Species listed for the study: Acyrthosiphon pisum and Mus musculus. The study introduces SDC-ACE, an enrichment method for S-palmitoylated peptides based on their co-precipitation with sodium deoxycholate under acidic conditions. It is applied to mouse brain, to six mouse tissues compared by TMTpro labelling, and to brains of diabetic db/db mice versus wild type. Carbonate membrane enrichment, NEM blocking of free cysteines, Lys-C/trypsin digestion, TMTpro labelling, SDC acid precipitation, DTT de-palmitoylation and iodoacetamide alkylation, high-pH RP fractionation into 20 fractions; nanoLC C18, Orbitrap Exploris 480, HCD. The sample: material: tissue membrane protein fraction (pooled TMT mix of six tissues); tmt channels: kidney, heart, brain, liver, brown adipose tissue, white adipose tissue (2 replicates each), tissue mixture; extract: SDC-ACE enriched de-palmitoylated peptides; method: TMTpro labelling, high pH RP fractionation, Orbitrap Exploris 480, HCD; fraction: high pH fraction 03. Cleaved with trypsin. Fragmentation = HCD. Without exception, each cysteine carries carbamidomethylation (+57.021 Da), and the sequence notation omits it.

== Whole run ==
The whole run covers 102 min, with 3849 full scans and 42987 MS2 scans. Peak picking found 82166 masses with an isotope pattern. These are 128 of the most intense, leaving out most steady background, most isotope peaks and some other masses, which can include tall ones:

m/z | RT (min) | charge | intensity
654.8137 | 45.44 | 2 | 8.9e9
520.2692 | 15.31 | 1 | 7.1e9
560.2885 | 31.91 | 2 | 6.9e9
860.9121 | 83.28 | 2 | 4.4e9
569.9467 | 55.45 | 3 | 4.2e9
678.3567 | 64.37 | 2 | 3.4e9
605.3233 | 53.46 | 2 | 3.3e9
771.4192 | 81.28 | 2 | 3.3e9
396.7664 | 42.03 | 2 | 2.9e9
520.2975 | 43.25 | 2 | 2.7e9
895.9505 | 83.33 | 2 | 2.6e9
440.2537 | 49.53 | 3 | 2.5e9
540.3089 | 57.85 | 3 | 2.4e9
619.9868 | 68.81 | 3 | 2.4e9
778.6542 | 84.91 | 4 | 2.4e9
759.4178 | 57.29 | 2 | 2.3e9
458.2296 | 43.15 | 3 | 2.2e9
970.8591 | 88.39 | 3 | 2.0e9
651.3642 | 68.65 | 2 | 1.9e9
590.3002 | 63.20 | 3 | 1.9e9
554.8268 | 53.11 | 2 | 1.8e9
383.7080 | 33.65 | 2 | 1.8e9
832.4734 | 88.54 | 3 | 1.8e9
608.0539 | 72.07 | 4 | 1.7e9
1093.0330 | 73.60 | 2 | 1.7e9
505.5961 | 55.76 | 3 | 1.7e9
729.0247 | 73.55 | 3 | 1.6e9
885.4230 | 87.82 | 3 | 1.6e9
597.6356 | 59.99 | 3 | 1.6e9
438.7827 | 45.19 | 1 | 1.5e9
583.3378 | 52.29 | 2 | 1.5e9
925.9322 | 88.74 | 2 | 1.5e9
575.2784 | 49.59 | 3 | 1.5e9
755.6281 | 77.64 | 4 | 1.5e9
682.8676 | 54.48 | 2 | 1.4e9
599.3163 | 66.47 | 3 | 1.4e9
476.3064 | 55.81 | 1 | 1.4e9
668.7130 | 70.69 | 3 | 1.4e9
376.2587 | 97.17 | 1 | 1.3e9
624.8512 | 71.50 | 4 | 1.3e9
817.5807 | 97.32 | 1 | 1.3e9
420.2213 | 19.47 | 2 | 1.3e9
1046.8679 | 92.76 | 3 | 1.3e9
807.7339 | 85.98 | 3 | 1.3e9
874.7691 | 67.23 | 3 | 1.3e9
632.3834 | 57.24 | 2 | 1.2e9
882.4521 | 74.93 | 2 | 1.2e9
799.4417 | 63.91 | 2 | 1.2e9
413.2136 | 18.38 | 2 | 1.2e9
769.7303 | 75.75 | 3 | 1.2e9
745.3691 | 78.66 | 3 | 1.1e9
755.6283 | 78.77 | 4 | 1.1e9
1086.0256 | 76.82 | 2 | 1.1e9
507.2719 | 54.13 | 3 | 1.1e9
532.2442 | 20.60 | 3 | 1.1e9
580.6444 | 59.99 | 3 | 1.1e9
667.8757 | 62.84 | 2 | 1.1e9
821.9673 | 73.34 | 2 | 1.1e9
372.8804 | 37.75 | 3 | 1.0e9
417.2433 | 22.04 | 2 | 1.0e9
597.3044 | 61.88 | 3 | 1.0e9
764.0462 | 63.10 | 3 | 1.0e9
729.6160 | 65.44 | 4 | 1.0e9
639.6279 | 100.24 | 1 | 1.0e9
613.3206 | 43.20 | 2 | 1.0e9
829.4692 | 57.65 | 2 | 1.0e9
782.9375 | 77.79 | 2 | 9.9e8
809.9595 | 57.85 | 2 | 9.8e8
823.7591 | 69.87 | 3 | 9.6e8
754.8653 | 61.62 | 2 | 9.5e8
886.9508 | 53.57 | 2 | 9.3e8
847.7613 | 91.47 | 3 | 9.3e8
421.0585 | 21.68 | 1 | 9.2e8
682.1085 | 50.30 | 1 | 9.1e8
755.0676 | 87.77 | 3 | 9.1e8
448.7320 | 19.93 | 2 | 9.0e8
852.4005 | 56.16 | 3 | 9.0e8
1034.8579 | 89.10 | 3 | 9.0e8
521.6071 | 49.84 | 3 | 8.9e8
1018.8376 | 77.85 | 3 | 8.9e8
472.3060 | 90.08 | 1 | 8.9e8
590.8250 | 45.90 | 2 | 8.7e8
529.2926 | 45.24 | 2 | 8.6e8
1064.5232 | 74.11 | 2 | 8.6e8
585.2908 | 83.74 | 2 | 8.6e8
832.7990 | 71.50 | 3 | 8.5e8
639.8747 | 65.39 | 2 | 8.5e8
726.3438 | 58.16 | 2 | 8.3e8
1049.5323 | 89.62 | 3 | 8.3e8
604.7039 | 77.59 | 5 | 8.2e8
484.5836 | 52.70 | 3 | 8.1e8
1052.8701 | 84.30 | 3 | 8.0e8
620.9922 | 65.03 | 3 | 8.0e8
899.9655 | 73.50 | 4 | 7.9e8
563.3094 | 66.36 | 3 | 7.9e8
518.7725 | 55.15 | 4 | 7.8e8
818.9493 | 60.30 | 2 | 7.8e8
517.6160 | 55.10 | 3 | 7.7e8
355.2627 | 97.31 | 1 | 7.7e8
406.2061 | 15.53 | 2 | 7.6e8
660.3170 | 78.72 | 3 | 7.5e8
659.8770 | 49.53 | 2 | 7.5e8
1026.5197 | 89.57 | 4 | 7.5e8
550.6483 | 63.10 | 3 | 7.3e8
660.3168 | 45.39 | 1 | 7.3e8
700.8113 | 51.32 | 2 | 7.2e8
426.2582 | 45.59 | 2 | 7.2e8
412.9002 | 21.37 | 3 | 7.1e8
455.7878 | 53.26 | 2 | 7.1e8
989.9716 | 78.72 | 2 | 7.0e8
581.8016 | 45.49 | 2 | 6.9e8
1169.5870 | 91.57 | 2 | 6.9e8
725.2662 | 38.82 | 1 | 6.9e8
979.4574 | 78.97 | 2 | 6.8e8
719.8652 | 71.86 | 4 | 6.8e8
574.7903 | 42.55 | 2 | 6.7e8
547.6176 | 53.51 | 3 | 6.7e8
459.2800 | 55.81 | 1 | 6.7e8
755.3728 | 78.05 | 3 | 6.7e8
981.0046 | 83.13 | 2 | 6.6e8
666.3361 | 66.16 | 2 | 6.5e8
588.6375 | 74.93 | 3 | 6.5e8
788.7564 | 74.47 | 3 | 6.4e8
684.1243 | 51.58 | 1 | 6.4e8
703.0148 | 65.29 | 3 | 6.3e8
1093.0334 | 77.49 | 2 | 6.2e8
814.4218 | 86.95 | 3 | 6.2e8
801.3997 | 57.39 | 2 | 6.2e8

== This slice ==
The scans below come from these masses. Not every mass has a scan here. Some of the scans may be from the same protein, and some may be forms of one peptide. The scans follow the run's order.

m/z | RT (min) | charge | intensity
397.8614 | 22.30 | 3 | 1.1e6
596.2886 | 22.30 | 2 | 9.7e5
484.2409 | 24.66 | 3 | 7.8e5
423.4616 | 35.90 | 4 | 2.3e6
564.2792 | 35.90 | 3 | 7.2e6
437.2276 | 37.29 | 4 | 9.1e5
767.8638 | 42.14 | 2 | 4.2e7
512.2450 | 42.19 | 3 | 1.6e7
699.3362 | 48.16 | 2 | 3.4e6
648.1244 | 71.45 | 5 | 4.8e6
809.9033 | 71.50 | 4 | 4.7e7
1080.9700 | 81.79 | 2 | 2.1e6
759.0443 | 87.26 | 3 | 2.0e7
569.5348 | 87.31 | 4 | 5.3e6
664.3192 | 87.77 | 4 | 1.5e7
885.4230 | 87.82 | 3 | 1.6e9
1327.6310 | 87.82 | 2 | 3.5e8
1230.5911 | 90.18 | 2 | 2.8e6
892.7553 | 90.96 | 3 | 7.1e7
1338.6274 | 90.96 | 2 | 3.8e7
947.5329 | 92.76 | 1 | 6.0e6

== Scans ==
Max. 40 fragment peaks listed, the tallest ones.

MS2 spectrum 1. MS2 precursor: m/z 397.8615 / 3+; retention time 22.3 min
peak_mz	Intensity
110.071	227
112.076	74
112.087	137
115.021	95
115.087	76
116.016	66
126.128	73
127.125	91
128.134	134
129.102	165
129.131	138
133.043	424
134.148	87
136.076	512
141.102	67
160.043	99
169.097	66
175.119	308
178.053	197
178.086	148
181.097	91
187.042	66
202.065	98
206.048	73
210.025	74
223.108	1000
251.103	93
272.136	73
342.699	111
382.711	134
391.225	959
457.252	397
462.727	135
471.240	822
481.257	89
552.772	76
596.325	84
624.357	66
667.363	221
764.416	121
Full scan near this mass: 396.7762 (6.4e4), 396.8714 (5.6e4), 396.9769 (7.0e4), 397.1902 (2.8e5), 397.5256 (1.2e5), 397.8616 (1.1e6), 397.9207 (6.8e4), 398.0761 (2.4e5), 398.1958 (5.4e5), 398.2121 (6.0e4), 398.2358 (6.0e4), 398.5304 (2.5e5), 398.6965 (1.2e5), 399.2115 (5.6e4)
Interpreted peaks:
175.119	y(1) +R
457.252	y(4) +PGQ
342.699	y(6)(2+) +AR
391.225	y(7)(2+) +P
471.240	y(8)(2+) +C
552.772	y(9)(2+) +Y
251.103	b(2) +SY
596.325	y(5)-17
667.363	y(6)-17
764.416	y(7)-17
382.711	y(7)-17(2+)
462.727	y(8)-17(2+)
223.108	a(2)
141.102	internal PA-28
169.097	internal PA
112.087	imm(R-17)
133.043	imm(C(cam))
136.076	imm(Y)
Likeliest peptide: SYCPARPGQR
How sure: 0.99

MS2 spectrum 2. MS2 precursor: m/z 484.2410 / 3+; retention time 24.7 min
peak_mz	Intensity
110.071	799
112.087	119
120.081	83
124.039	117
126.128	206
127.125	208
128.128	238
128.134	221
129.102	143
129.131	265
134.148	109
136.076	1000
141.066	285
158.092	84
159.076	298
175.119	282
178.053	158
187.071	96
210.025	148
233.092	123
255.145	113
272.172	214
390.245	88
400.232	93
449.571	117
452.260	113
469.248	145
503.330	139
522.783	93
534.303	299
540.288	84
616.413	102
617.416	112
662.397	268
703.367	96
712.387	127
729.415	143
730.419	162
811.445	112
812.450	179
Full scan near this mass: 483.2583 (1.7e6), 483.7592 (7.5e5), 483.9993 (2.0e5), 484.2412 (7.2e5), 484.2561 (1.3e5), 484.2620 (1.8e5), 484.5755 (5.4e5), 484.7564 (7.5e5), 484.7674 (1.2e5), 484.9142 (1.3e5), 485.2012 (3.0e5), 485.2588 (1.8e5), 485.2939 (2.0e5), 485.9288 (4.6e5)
Interpreted peaks:
175.119	y(1) +R
272.172	y(2) +P
534.303	y(4) +YV
662.397	y(5) +K
400.232	y(6)(2+) +H
522.783	y(9)(2+) +ASS
158.092	y(1)-17
255.145	y(2)-17
141.066	internal AS-18
159.076	internal AS
110.071	imm(H)
112.087	imm(R-17)
136.076	imm(Y)
Likeliest peptide: YNEASSHKYVPR
How sure: 0.99

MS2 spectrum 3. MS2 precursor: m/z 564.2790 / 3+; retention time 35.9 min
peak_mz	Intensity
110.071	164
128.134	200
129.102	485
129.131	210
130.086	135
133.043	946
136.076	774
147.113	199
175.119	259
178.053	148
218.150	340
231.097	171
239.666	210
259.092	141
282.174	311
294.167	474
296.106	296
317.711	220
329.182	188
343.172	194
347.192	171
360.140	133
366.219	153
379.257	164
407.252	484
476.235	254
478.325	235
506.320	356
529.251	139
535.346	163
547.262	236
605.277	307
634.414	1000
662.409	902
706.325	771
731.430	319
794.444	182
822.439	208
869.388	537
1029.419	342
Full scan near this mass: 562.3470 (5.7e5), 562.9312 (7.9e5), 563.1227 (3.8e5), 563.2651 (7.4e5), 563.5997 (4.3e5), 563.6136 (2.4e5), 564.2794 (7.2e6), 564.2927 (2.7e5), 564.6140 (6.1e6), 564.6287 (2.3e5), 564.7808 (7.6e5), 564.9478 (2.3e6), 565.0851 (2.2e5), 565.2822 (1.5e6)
Interpreted peaks:
147.113	y(1) +K
218.150	y(2) +A
347.192	y(3) +E
476.235	y(4) +E
605.277	y(5) +E
706.325	y(6) +T
869.388	y(7) +Y
1029.419	y(8) +C
294.167	b(2) +RH
407.252	b(3) +L
506.320	b(4) +V
282.174	b(5)(2+) +G
662.409	b(6) +V
822.439	b(7) +C
129.102	y(1)-18
130.086	y(1)-17
329.182	y(3)-18
379.257	a(3)
478.325	a(4)
634.414	a(6)
794.444	a(7)
231.097	internal TE
259.092	internal EE
360.140	internal TEE
110.071	imm(H)
133.043	imm(C(cam))
136.076	imm(Y)
Likeliest peptide: RHLVGVCYTEEEAK
How sure: 0.99

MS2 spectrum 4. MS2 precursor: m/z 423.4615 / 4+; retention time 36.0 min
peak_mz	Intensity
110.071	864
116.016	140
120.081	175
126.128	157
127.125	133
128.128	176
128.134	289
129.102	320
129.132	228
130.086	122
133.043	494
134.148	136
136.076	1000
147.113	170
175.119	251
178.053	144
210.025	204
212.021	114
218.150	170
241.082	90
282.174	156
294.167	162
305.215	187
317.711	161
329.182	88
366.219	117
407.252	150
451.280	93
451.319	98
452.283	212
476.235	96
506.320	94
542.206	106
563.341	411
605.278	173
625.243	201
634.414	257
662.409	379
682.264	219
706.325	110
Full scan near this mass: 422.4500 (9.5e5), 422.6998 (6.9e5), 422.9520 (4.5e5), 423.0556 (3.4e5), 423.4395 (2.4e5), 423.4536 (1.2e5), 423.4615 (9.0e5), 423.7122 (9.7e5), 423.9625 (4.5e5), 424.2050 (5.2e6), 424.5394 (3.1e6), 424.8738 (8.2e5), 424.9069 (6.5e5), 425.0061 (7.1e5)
The same neutral mass as scan 3, at another charge and at about the same time. The peaks in common include that scan's b(4), b(5)(2+), b(6), y(1), y(2), y(4), y(5) and y(6).
Interpreted peaks:
147.113	y(1) +K
218.150	y(2) +A
476.235	y(4) +EE
605.278	y(5) +E
706.325	y(6) +T
294.167	b(2) +RH
407.252	b(3) +L
506.320	b(4) +V
563.341	b(5) +G
282.174	b(5)(2+)
662.409	b(6) +V
129.102	y(1)-18
130.086	y(1)-17
329.182	y(3)-18
634.414	a(6)
110.071	imm(H)
133.043	imm(C(cam))
136.076	imm(Y)
Likeliest peptide: RHLVGVCYTEEEAK
How sure: 0.99

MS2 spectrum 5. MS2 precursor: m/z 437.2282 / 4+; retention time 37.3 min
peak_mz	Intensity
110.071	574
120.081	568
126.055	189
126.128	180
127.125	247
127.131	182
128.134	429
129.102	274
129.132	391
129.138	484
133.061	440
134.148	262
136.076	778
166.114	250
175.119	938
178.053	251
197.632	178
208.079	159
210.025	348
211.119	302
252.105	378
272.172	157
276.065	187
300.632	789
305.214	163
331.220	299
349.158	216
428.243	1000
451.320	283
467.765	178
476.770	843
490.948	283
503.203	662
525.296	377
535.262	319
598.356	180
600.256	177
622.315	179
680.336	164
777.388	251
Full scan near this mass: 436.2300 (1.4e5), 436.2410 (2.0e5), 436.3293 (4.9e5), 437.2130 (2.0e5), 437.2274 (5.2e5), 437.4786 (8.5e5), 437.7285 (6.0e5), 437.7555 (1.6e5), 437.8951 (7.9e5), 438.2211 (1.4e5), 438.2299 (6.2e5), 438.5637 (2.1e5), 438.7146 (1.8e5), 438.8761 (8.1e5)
Interpreted peaks:
175.119	y(1) +R
331.220	y(2) +R
166.114	y(2)(2+)
428.243	y(7)(2+)
476.770	y(8)(2+) +P
525.296	y(9)(2+) +P
490.948	y(13)(3+)
276.065	b(2) +DC
503.203	b(4) +AR
252.105	b(4)(2+)
600.256	b(5) +P
300.632	b(5)(2+)
349.158	b(6)(2+) +P
467.765	y(8)-18(2+)
777.388	b(14)-18(2+)
Likeliest peptide: DCARPPPPPLQADRR
How sure: 0.99

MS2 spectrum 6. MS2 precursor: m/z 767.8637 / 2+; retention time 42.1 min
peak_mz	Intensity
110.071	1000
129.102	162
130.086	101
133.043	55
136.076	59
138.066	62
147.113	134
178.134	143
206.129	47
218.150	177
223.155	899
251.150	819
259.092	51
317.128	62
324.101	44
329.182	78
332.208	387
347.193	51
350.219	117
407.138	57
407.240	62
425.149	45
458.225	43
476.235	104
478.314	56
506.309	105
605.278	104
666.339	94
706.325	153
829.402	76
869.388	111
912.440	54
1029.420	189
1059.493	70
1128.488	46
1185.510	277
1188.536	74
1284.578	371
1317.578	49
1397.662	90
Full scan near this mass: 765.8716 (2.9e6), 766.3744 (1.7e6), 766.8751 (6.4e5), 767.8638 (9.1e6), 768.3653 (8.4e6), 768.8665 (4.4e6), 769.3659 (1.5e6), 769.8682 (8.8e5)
Relative to scan 3, this peptide measures about 156.10 Da lighter. Shared peaks include scan 3's y(1), y(2), y(3), y(4), y(5), y(6), y(7) and y(8). Shifted by that mass: that scan's b(3) to 251.150 (b(2) here), b(4) to 350.219 (b(3) here), b(6) to 506.309 (b(5) here), b(7) to 666.339 (b(6) here).
Interpreted peaks:
147.113	y(1) +K
218.150	y(2) +A
347.193	y(3) +E
476.235	y(4) +E
605.278	y(5) +E
706.325	y(6) +T
869.388	y(7) +Y
1029.420	y(8) +C
1128.488	y(9) +V
1185.510	y(10) +G
1284.578	y(11) +V
1397.662	y(12) +L
251.150	b(2) +HL
350.219	b(3) +V
407.240	b(4) +G
506.309	b(5) +V
666.339	b(6) +C
829.402	b(7) +Y
1059.493	b(9) +TE
1188.536	b(10) +E
1317.578	b(11) +E
129.102	y(1)-18
130.086	y(1)-17
329.182	y(3)-18
458.225	y(4)-18
332.208	b(3)-18
912.440	b(8)-18
223.155	a(2)
478.314	a(5)
259.092	internal EE
317.128	internal GVC
324.101	internal CY
407.138	internal CYT-18
425.149	internal CYT
110.071	imm(H)
133.043	imm(C(cam))
136.076	imm(Y)
Likeliest peptide: HLVGVCYTEEEAK
How sure: 0.99

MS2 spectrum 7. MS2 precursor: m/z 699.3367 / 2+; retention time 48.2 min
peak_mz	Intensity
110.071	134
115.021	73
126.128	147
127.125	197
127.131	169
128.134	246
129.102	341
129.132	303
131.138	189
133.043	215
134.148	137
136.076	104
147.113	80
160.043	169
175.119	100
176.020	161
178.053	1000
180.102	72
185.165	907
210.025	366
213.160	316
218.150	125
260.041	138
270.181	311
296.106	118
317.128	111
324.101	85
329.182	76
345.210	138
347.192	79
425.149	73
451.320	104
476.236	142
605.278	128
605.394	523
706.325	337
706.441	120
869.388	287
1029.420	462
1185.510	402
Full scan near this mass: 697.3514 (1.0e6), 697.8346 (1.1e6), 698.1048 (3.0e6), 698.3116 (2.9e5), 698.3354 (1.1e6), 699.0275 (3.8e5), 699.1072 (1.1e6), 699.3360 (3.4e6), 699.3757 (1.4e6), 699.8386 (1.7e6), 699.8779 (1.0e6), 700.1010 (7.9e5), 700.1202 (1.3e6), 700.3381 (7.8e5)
Against scan 6, this peptide measures about 137.05 Da lighter. The peaks in common include scan 6's y(2), y(3), y(4), y(5), y(6), y(7), y(8) and y(10). Shifted by that mass: that scan's b(3) to 213.160 (b(2) here), b(4) to 270.181 (b(3) here).
Interpreted peaks:
147.113	y(1) +K
218.150	y(2) +A
347.192	y(3) +E
476.236	y(4) +E
605.278	y(5) +E
706.325	y(6) +T
869.388	y(7) +Y
1029.420	y(8) +C
1185.510	y(10) +GV
213.160	b(2) +LV
270.181	b(3) +G
129.102	y(1)-18
329.182	y(3)-18
185.165	a(2)
296.106	internal CY-28
317.128	internal GVC
324.101	internal CY
425.149	internal CYT
133.043	imm(C(cam))
136.076	imm(Y)
Likeliest peptide: LVGVCYTEEEAK
How sure: 0.99

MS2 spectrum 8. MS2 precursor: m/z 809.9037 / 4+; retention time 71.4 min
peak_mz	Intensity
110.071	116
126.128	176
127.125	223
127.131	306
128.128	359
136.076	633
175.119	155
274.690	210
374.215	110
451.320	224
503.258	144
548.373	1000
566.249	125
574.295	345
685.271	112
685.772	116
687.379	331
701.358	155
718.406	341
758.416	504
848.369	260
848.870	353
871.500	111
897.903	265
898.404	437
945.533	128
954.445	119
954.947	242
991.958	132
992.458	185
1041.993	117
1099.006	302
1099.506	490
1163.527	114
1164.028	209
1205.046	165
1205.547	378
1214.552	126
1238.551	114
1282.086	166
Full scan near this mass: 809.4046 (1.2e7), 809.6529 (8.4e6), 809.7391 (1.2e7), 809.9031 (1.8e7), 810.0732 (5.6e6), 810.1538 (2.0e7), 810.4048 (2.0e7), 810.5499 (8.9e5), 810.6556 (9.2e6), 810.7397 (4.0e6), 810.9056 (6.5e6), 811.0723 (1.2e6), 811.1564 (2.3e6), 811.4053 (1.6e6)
Interpreted peaks:
175.119	y(1) +R
374.215	y(3) +AQ
503.258	y(4) +E
574.295	y(5) +A
687.379	y(6) +L
758.416	y(7) +A
871.500	y(8) +L
685.271	b(13)(2+)
848.369	b(16)(2+) +VLN
897.903	b(17)(2+) +V
954.445	b(18)(2+) +I
110.071	imm(H)
685.772	b(13)(2+) iso1
848.870	b(16)(2+) iso1
898.404	b(17)(2+) iso1
954.947	b(18)(2+) iso1
Likeliest peptide: ADSDPHGPHTCGHVLNVIIGSNSLALAEAQR
How sure: 0.90

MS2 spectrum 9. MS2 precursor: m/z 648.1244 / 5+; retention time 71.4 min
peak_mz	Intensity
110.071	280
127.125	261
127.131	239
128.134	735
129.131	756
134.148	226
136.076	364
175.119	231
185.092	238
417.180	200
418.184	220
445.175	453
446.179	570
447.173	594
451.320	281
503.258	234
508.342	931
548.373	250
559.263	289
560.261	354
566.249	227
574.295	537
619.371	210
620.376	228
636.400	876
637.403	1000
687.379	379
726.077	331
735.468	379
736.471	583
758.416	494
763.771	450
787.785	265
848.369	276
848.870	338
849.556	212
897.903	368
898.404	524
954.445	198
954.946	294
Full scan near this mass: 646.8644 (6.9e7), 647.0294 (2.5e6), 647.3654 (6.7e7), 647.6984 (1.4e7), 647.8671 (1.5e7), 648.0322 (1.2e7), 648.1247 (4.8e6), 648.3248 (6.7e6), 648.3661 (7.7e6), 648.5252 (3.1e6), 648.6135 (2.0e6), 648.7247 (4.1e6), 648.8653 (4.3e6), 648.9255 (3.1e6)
Same neutral mass as scan 8, in a different charge state and at about the same time. The peaks in common include that scan's b(16)(2+), b(17)(2+), b(18)(2+), y(1), y(4), y(5), y(6) and y(7).
Interpreted peaks:
175.119	y(1) +R
503.258	y(4) +EAQ
574.295	y(5) +A
687.379	y(6) +L
758.416	y(7) +A
848.369	b(16)(2+)
897.903	b(17)(2+) +V
954.445	b(18)(2+) +I
110.071	imm(H)
848.870	b(16)(2+) iso1
898.404	b(17)(2+) iso1
954.946	b(18)(2+) iso1
Likeliest peptide: ADSDPHGPHTCGHVLNVIIGSNSLALAEAQR
How sure: 0.90

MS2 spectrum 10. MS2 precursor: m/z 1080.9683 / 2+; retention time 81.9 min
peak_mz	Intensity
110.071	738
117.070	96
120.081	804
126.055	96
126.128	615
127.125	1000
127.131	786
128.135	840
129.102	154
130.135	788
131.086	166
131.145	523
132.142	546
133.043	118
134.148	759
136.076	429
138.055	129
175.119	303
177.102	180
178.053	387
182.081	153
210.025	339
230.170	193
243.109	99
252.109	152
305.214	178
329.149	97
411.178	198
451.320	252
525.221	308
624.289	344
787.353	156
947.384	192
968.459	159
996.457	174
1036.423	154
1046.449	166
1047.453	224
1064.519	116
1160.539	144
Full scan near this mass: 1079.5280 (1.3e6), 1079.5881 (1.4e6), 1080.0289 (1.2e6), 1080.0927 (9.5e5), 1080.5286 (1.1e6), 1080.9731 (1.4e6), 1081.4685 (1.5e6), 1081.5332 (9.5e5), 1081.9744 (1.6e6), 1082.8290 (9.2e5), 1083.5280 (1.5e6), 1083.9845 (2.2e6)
Interpreted peaks:
182.081	y(1) +Y
329.149	y(2) +F
411.178	b(3) +SWH
525.221	b(4) +N
624.289	b(5) +V
787.353	b(6) +Y
947.384	b(7) +C
1046.449	b(8) +V
110.071	imm(H)
120.081	imm(F)
133.043	imm(C(cam))
136.076	imm(Y)
Likeliest peptide: SWHNVYCVINNQEMGFY
How sure: 0.99

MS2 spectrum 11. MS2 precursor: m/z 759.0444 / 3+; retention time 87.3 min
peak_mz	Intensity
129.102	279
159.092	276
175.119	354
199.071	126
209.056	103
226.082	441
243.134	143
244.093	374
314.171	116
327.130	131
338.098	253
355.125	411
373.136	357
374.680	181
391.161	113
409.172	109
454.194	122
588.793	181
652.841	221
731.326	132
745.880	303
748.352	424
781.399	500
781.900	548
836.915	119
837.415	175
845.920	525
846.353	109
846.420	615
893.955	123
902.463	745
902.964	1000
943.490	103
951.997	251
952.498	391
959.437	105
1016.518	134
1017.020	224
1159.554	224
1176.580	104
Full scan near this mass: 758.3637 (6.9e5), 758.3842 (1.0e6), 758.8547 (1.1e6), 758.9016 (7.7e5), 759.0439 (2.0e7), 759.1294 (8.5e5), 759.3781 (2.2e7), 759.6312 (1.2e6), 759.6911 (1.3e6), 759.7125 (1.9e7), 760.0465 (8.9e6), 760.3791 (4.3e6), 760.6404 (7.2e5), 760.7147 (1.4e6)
Interpreted peaks:
175.119	y(1) +R
748.352	y(6)
374.680	y(6)(2+)
1176.580	y(10)
588.793	y(10)(2+)
652.841	y(11)(2+) +K
745.880	y(12)(2+) +W
781.399	y(13)(2+) +A
845.920	y(14)(2+) +E
902.463	y(15)(2+) +L
951.997	y(16)(2+) +V
1016.518	y(17)(2+) +E
244.093	b(2) +EN
373.136	b(3) +E
731.326	y(6)-17
846.353	y(7)-17
959.437	y(8)-17
1159.554	y(10)-17
836.915	y(14)-18(2+)
837.415	y(14)-17(2+)
893.955	y(15)-17(2+)
943.490	y(16)-17(2+)
226.082	b(2)-18
355.125	b(3)-18
454.194	b(4)-18
243.134	internal LE
314.171	internal LEA
159.092	imm(W)
781.900	y(13)(2+) iso1
846.420	y(14)(2+) iso1
902.964	y(15)(2+) iso1
952.498	y(16)(2+) iso1
1017.020	y(17)(2+) iso1
Likeliest peptide: ENEVLEAWKSLLDACEGRR
How sure: 0.99

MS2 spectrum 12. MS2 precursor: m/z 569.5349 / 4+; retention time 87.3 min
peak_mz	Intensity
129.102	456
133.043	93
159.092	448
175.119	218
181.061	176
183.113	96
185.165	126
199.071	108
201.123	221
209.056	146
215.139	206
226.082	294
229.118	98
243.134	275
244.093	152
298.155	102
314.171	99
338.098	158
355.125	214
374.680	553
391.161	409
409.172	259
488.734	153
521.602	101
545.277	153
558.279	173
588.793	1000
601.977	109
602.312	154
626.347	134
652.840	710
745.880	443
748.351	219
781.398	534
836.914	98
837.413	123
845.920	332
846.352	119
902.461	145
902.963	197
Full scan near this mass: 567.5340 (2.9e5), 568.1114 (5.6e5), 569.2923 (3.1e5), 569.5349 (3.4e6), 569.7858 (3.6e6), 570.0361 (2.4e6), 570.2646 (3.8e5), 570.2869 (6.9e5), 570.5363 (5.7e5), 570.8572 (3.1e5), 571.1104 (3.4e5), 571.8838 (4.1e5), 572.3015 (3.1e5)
Same neutral mass as scan 11, in a different charge state and at about the same time. Recurring here: scan 11's y(6), y(6)(2+), y(10)(2+), y(11)(2+), y(12)(2+), y(13)(2+), y(14)(2+) and y(15)(2+).
Interpreted peaks:
175.119	y(1) +R
748.351	y(6)
374.680	y(6)(2+)
488.734	y(8)(2+) +LD
545.277	y(9)(2+) +L
588.793	y(10)(2+) +S
652.840	y(11)(2+) +K
745.880	y(12)(2+) +W
781.398	y(13)(2+) +A
845.920	y(14)(2+) +E
902.461	y(15)(2+) +L
601.977	y(15)(3+)
244.093	b(2) +EN
846.352	y(7)-17
836.914	y(14)-18(2+)
837.413	y(14)-17(2+)
226.082	b(2)-18
355.125	b(3)-18
183.113	internal SL-18
201.123	internal SL
215.139	internal LE-28
229.118	internal EV
243.134	internal LE
314.171	internal LEA
133.043	imm(C(cam))
159.092	imm(W)
602.312	y(15)(3+) iso1
902.963	y(15)(2+) iso1
Likeliest peptide: ENEVLEAWKSLLDACEGRR
How sure: 0.99

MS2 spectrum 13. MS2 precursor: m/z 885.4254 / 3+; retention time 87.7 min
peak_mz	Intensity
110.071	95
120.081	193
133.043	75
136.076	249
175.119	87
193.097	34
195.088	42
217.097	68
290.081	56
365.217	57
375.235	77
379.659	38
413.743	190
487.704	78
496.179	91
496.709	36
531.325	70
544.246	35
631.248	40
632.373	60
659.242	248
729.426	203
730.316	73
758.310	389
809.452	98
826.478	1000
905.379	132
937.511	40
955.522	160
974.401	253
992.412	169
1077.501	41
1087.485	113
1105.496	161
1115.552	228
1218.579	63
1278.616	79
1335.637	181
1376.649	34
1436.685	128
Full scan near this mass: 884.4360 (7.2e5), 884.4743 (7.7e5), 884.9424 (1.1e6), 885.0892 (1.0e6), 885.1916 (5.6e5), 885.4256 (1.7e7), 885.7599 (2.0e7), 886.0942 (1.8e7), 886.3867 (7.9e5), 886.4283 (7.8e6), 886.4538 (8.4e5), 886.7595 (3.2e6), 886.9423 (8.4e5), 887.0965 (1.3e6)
Interpreted peaks:
175.119	y(1) +R
375.235	y(3) +SL
531.325	y(5) +GV
632.373	y(6) +T
729.426	y(7) +P
365.217	y(7)(2+)
826.478	y(8) +P
413.743	y(8)(2+)
955.522	y(9) +E
1115.552	y(10) +C
1278.616	y(11) +Y
1335.637	y(12) +G
1436.685	y(13) +T
195.088	b(2) +HG
496.179	b(5) +GED
659.242	b(6) +Y
758.310	b(7) +V
379.659	b(7)(2+)
905.379	b(8) +F
992.412	b(9) +S
496.709	b(9)(2+)
1105.496	b(10) +L
1218.579	b(11) +L
1376.649	b(13) +TG
809.452	y(8)-17
937.511	y(9)-18
974.401	b(9)-18
487.704	b(9)-18(2+)
1087.485	b(10)-18
544.246	b(10)-18(2+)
631.248	a(6)
730.316	a(7)
1077.501	a(10)
290.081	internal CE
110.071	imm(H)
120.081	imm(F)
133.043	imm(C(cam))
136.076	imm(Y)
Likeliest peptide: HGGEDYVFSLLTGYCEPPTGVSLR
How sure: 0.99

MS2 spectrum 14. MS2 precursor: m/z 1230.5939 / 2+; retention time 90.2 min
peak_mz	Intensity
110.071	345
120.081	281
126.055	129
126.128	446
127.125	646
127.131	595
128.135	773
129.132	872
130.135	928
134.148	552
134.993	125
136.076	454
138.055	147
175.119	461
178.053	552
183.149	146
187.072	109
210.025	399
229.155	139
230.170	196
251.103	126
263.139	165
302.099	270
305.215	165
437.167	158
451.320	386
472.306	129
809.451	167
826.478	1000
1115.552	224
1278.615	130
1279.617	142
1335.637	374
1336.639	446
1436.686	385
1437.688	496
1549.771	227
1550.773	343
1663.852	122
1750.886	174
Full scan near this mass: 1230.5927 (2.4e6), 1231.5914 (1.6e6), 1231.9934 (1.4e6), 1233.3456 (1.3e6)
Relative to scan 13, this peptide measures about 194.08 Da lighter. Shared peaks include that scan's y(1), y(8), y(10), y(11), y(12) and y(13). Moved by the same mass: scan 13's b(5) to 302.099 (b(3) here).
Interpreted peaks:
175.119	y(1) +R
826.478	y(8)
1115.552	y(10) +CE
1278.615	y(11) +Y
1335.637	y(12) +G
1436.686	y(13) +T
1549.771	y(14) +L
187.072	b(2) +GE
302.099	b(3) +D
809.451	y(8)-17
120.081	imm(F)
136.076	imm(Y)
1279.617	y(11) iso1
1336.639	y(12) iso1
1437.688	y(13) iso1
1550.773	y(14) iso1
Likeliest peptide: GEDYVFSLLTGYCEPPTGVSLR
How sure: 0.90

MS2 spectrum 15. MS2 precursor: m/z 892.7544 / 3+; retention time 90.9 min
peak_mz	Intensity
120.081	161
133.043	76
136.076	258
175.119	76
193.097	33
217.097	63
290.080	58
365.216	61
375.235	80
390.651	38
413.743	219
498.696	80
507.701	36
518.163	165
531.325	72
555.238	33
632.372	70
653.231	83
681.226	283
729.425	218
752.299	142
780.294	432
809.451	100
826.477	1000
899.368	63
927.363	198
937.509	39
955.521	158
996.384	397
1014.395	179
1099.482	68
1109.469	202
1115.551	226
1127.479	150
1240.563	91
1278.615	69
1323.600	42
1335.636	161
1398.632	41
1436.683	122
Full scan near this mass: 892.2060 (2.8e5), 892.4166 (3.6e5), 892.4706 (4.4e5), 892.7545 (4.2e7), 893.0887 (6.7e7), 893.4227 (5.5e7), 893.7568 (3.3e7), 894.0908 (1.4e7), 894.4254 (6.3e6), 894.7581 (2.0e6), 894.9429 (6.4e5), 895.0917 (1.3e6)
Relative to scan 13, this peptide measures about 21.99 Da heavier. Recurring here: scan 13's y(7)(2+), y(8), y(8)(2+), y(9), y(10), y(11), y(12) and y(13). Shifted by that mass, divided by the ion's charge: that scan's b(5) to 518.163, b(6) to 681.226, b(7) to 780.294, b(7)(2+) to 390.651, b(8) to 927.363.
Interpreted peaks:
175.119	y(1) +R
375.235	y(3) +SL
531.325	y(5) +GV
632.372	y(6) +T
729.425	y(7) +P
365.216	y(7)(2+)
826.477	y(8) +P
413.743	y(8)(2+)
955.521	y(9) +E
1115.551	y(10) +C
1278.615	y(11) +Y
1335.636	y(12) +G
1436.683	y(13) +T
518.163	b(5)
681.226	b(6) +Y
780.294	b(7) +V
390.651	b(7)(2+)
927.363	b(8) +F
1014.395	b(9) +S
507.701	b(9)(2+)
1127.479	b(10) +L
1240.563	b(11) +L
1398.632	b(13) +TG
809.451	y(8)-17
937.509	y(9)-18
996.384	b(9)-18
498.696	b(9)-18(2+)
1109.469	b(10)-18
555.238	b(10)-18(2+)
1323.600	b(12)-18
653.231	a(6)
752.299	a(7)
899.368	a(8)
1099.482	a(10)
290.080	internal CE
120.081	imm(F)
133.043	imm(C(cam))
136.076	imm(Y)
Likeliest peptide: HGGEDYVFSLLTGYCEPPTGVSLR and a sodium ion in place of a proton (+21.982 Da), position not fixed by the fragments
How sure: 0.90

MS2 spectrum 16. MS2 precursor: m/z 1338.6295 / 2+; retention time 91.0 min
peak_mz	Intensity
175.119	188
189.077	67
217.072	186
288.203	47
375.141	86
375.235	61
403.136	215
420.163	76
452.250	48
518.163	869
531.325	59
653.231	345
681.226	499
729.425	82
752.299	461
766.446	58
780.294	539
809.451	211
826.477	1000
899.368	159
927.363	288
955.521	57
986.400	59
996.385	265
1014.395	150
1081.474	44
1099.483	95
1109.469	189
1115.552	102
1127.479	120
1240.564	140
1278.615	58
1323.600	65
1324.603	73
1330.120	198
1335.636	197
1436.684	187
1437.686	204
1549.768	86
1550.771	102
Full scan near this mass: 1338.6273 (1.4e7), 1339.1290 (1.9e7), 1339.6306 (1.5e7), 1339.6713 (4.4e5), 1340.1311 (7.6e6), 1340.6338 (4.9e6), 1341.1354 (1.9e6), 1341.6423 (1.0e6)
Same neutral mass as scan 15, at another charge and at about the same time. Shared peaks include that scan's y(5), y(7), y(8), y(9), y(10), y(11), y(12) and y(13).
Interpreted peaks:
175.119	y(1) +R
288.203	y(2) +L
375.235	y(3) +S
531.325	y(5) +GV
729.425	y(7) +PT
826.477	y(8) +P
955.521	y(9) +E
1115.552	y(10) +C
1278.615	y(11) +Y
1335.636	y(12) +G
1436.684	y(13) +T
1549.768	y(14) +L
403.136	b(4)
518.163	b(5) +D
681.226	b(6) +Y
780.294	b(7) +V
927.363	b(8) +F
1014.395	b(9) +S
1127.479	b(10) +L
1240.564	b(11) +L
809.451	y(8)-17
996.385	b(9)-18
1109.469	b(10)-18
1323.600	b(12)-18
375.141	a(4)
653.231	a(6)
752.299	a(7)
899.368	a(8)
986.400	a(9)
1099.483	a(10)
1330.120	precursor-17(2+)
452.250	internal PPTGV
1324.603	b(12)-18 iso1
1437.686	y(13) iso1
1550.771	y(14) iso1
Likeliest peptide: HGGEDYVFSLLTGYCEPPTGVSLR and a sodium ion in place of a proton (+21.982 Da), position not fixed by the fragments
How sure: 0.90

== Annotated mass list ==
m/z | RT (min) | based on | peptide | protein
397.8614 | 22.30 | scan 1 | SYCPARPGQR | Hspa12b
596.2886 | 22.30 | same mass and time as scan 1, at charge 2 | SYCPARPGQR | Hspa12b
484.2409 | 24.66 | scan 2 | YNEASSHKYVPR | Tubb3
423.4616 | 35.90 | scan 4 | RHLVGVCYTEEEAK | Cyc1
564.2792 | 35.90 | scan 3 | RHLVGVCYTEEEAK | Cyc1
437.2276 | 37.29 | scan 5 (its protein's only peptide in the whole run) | DCARPPPPPLQADRR | Hectd4 (rests on one peptide)
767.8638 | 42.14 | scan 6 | HLVGVCYTEEEAK | Cyc1
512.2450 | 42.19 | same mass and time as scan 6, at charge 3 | HLVGVCYTEEEAK | Cyc1
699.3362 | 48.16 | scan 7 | LVGVCYTEEEAK | Cyc1
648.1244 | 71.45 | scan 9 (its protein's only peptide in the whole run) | ADSDPHGPHTCGHVLNVIIGSNSLALAEAQR | Glyctk (rests on one peptide)
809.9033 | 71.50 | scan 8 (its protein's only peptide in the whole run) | ADSDPHGPHTCGHVLNVIIGSNSLALAEAQR | Glyctk (rests on one peptide)
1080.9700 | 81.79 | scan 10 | SWHNVYCVINNQEMGFY | Sptbn1
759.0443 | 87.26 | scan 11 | ENEVLEAWKSLLDACEGRR | Sptbn1
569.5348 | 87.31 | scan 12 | ENEVLEAWKSLLDACEGRR | Sptbn1
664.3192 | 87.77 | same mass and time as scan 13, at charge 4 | HGGEDYVFSLLTGYCEPPTGVSLR | Cyc1
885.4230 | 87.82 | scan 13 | HGGEDYVFSLLTGYCEPPTGVSLR | Cyc1
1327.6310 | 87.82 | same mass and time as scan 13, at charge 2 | HGGEDYVFSLLTGYCEPPTGVSLR | Cyc1
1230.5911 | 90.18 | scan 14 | GEDYVFSLLTGYCEPPTGVSLR | Cyc1
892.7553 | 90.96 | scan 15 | HGGEDYVFSLLTGYCEPPTGVSLR, carrying a sodium ion in place of a proton (+21.982 Da) at an undetermined site | Cyc1
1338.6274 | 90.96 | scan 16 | HGGEDYVFSLLTGYCEPPTGVSLR and a sodium ion in place of a proton (+21.982 Da), position not fixed by the fragments | Cyc1
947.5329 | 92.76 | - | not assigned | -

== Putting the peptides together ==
- Scans 3, 4, 6, 7, 13, 14, 15 and 16: 5 peptides of Cytochrome c1, heme protein, mitochondrial (Cyc1, Q9D0M3). These scans cover residues 133-146 and 205-228 of its 325 residues.
- Scans 10, 11 and 12: 2 peptides of Spectrin beta chain, non-erythrocytic 1 (Sptbn1, Q62261). These scans cover residues 1886-1904 and 2220-2236 of its 2363 residues.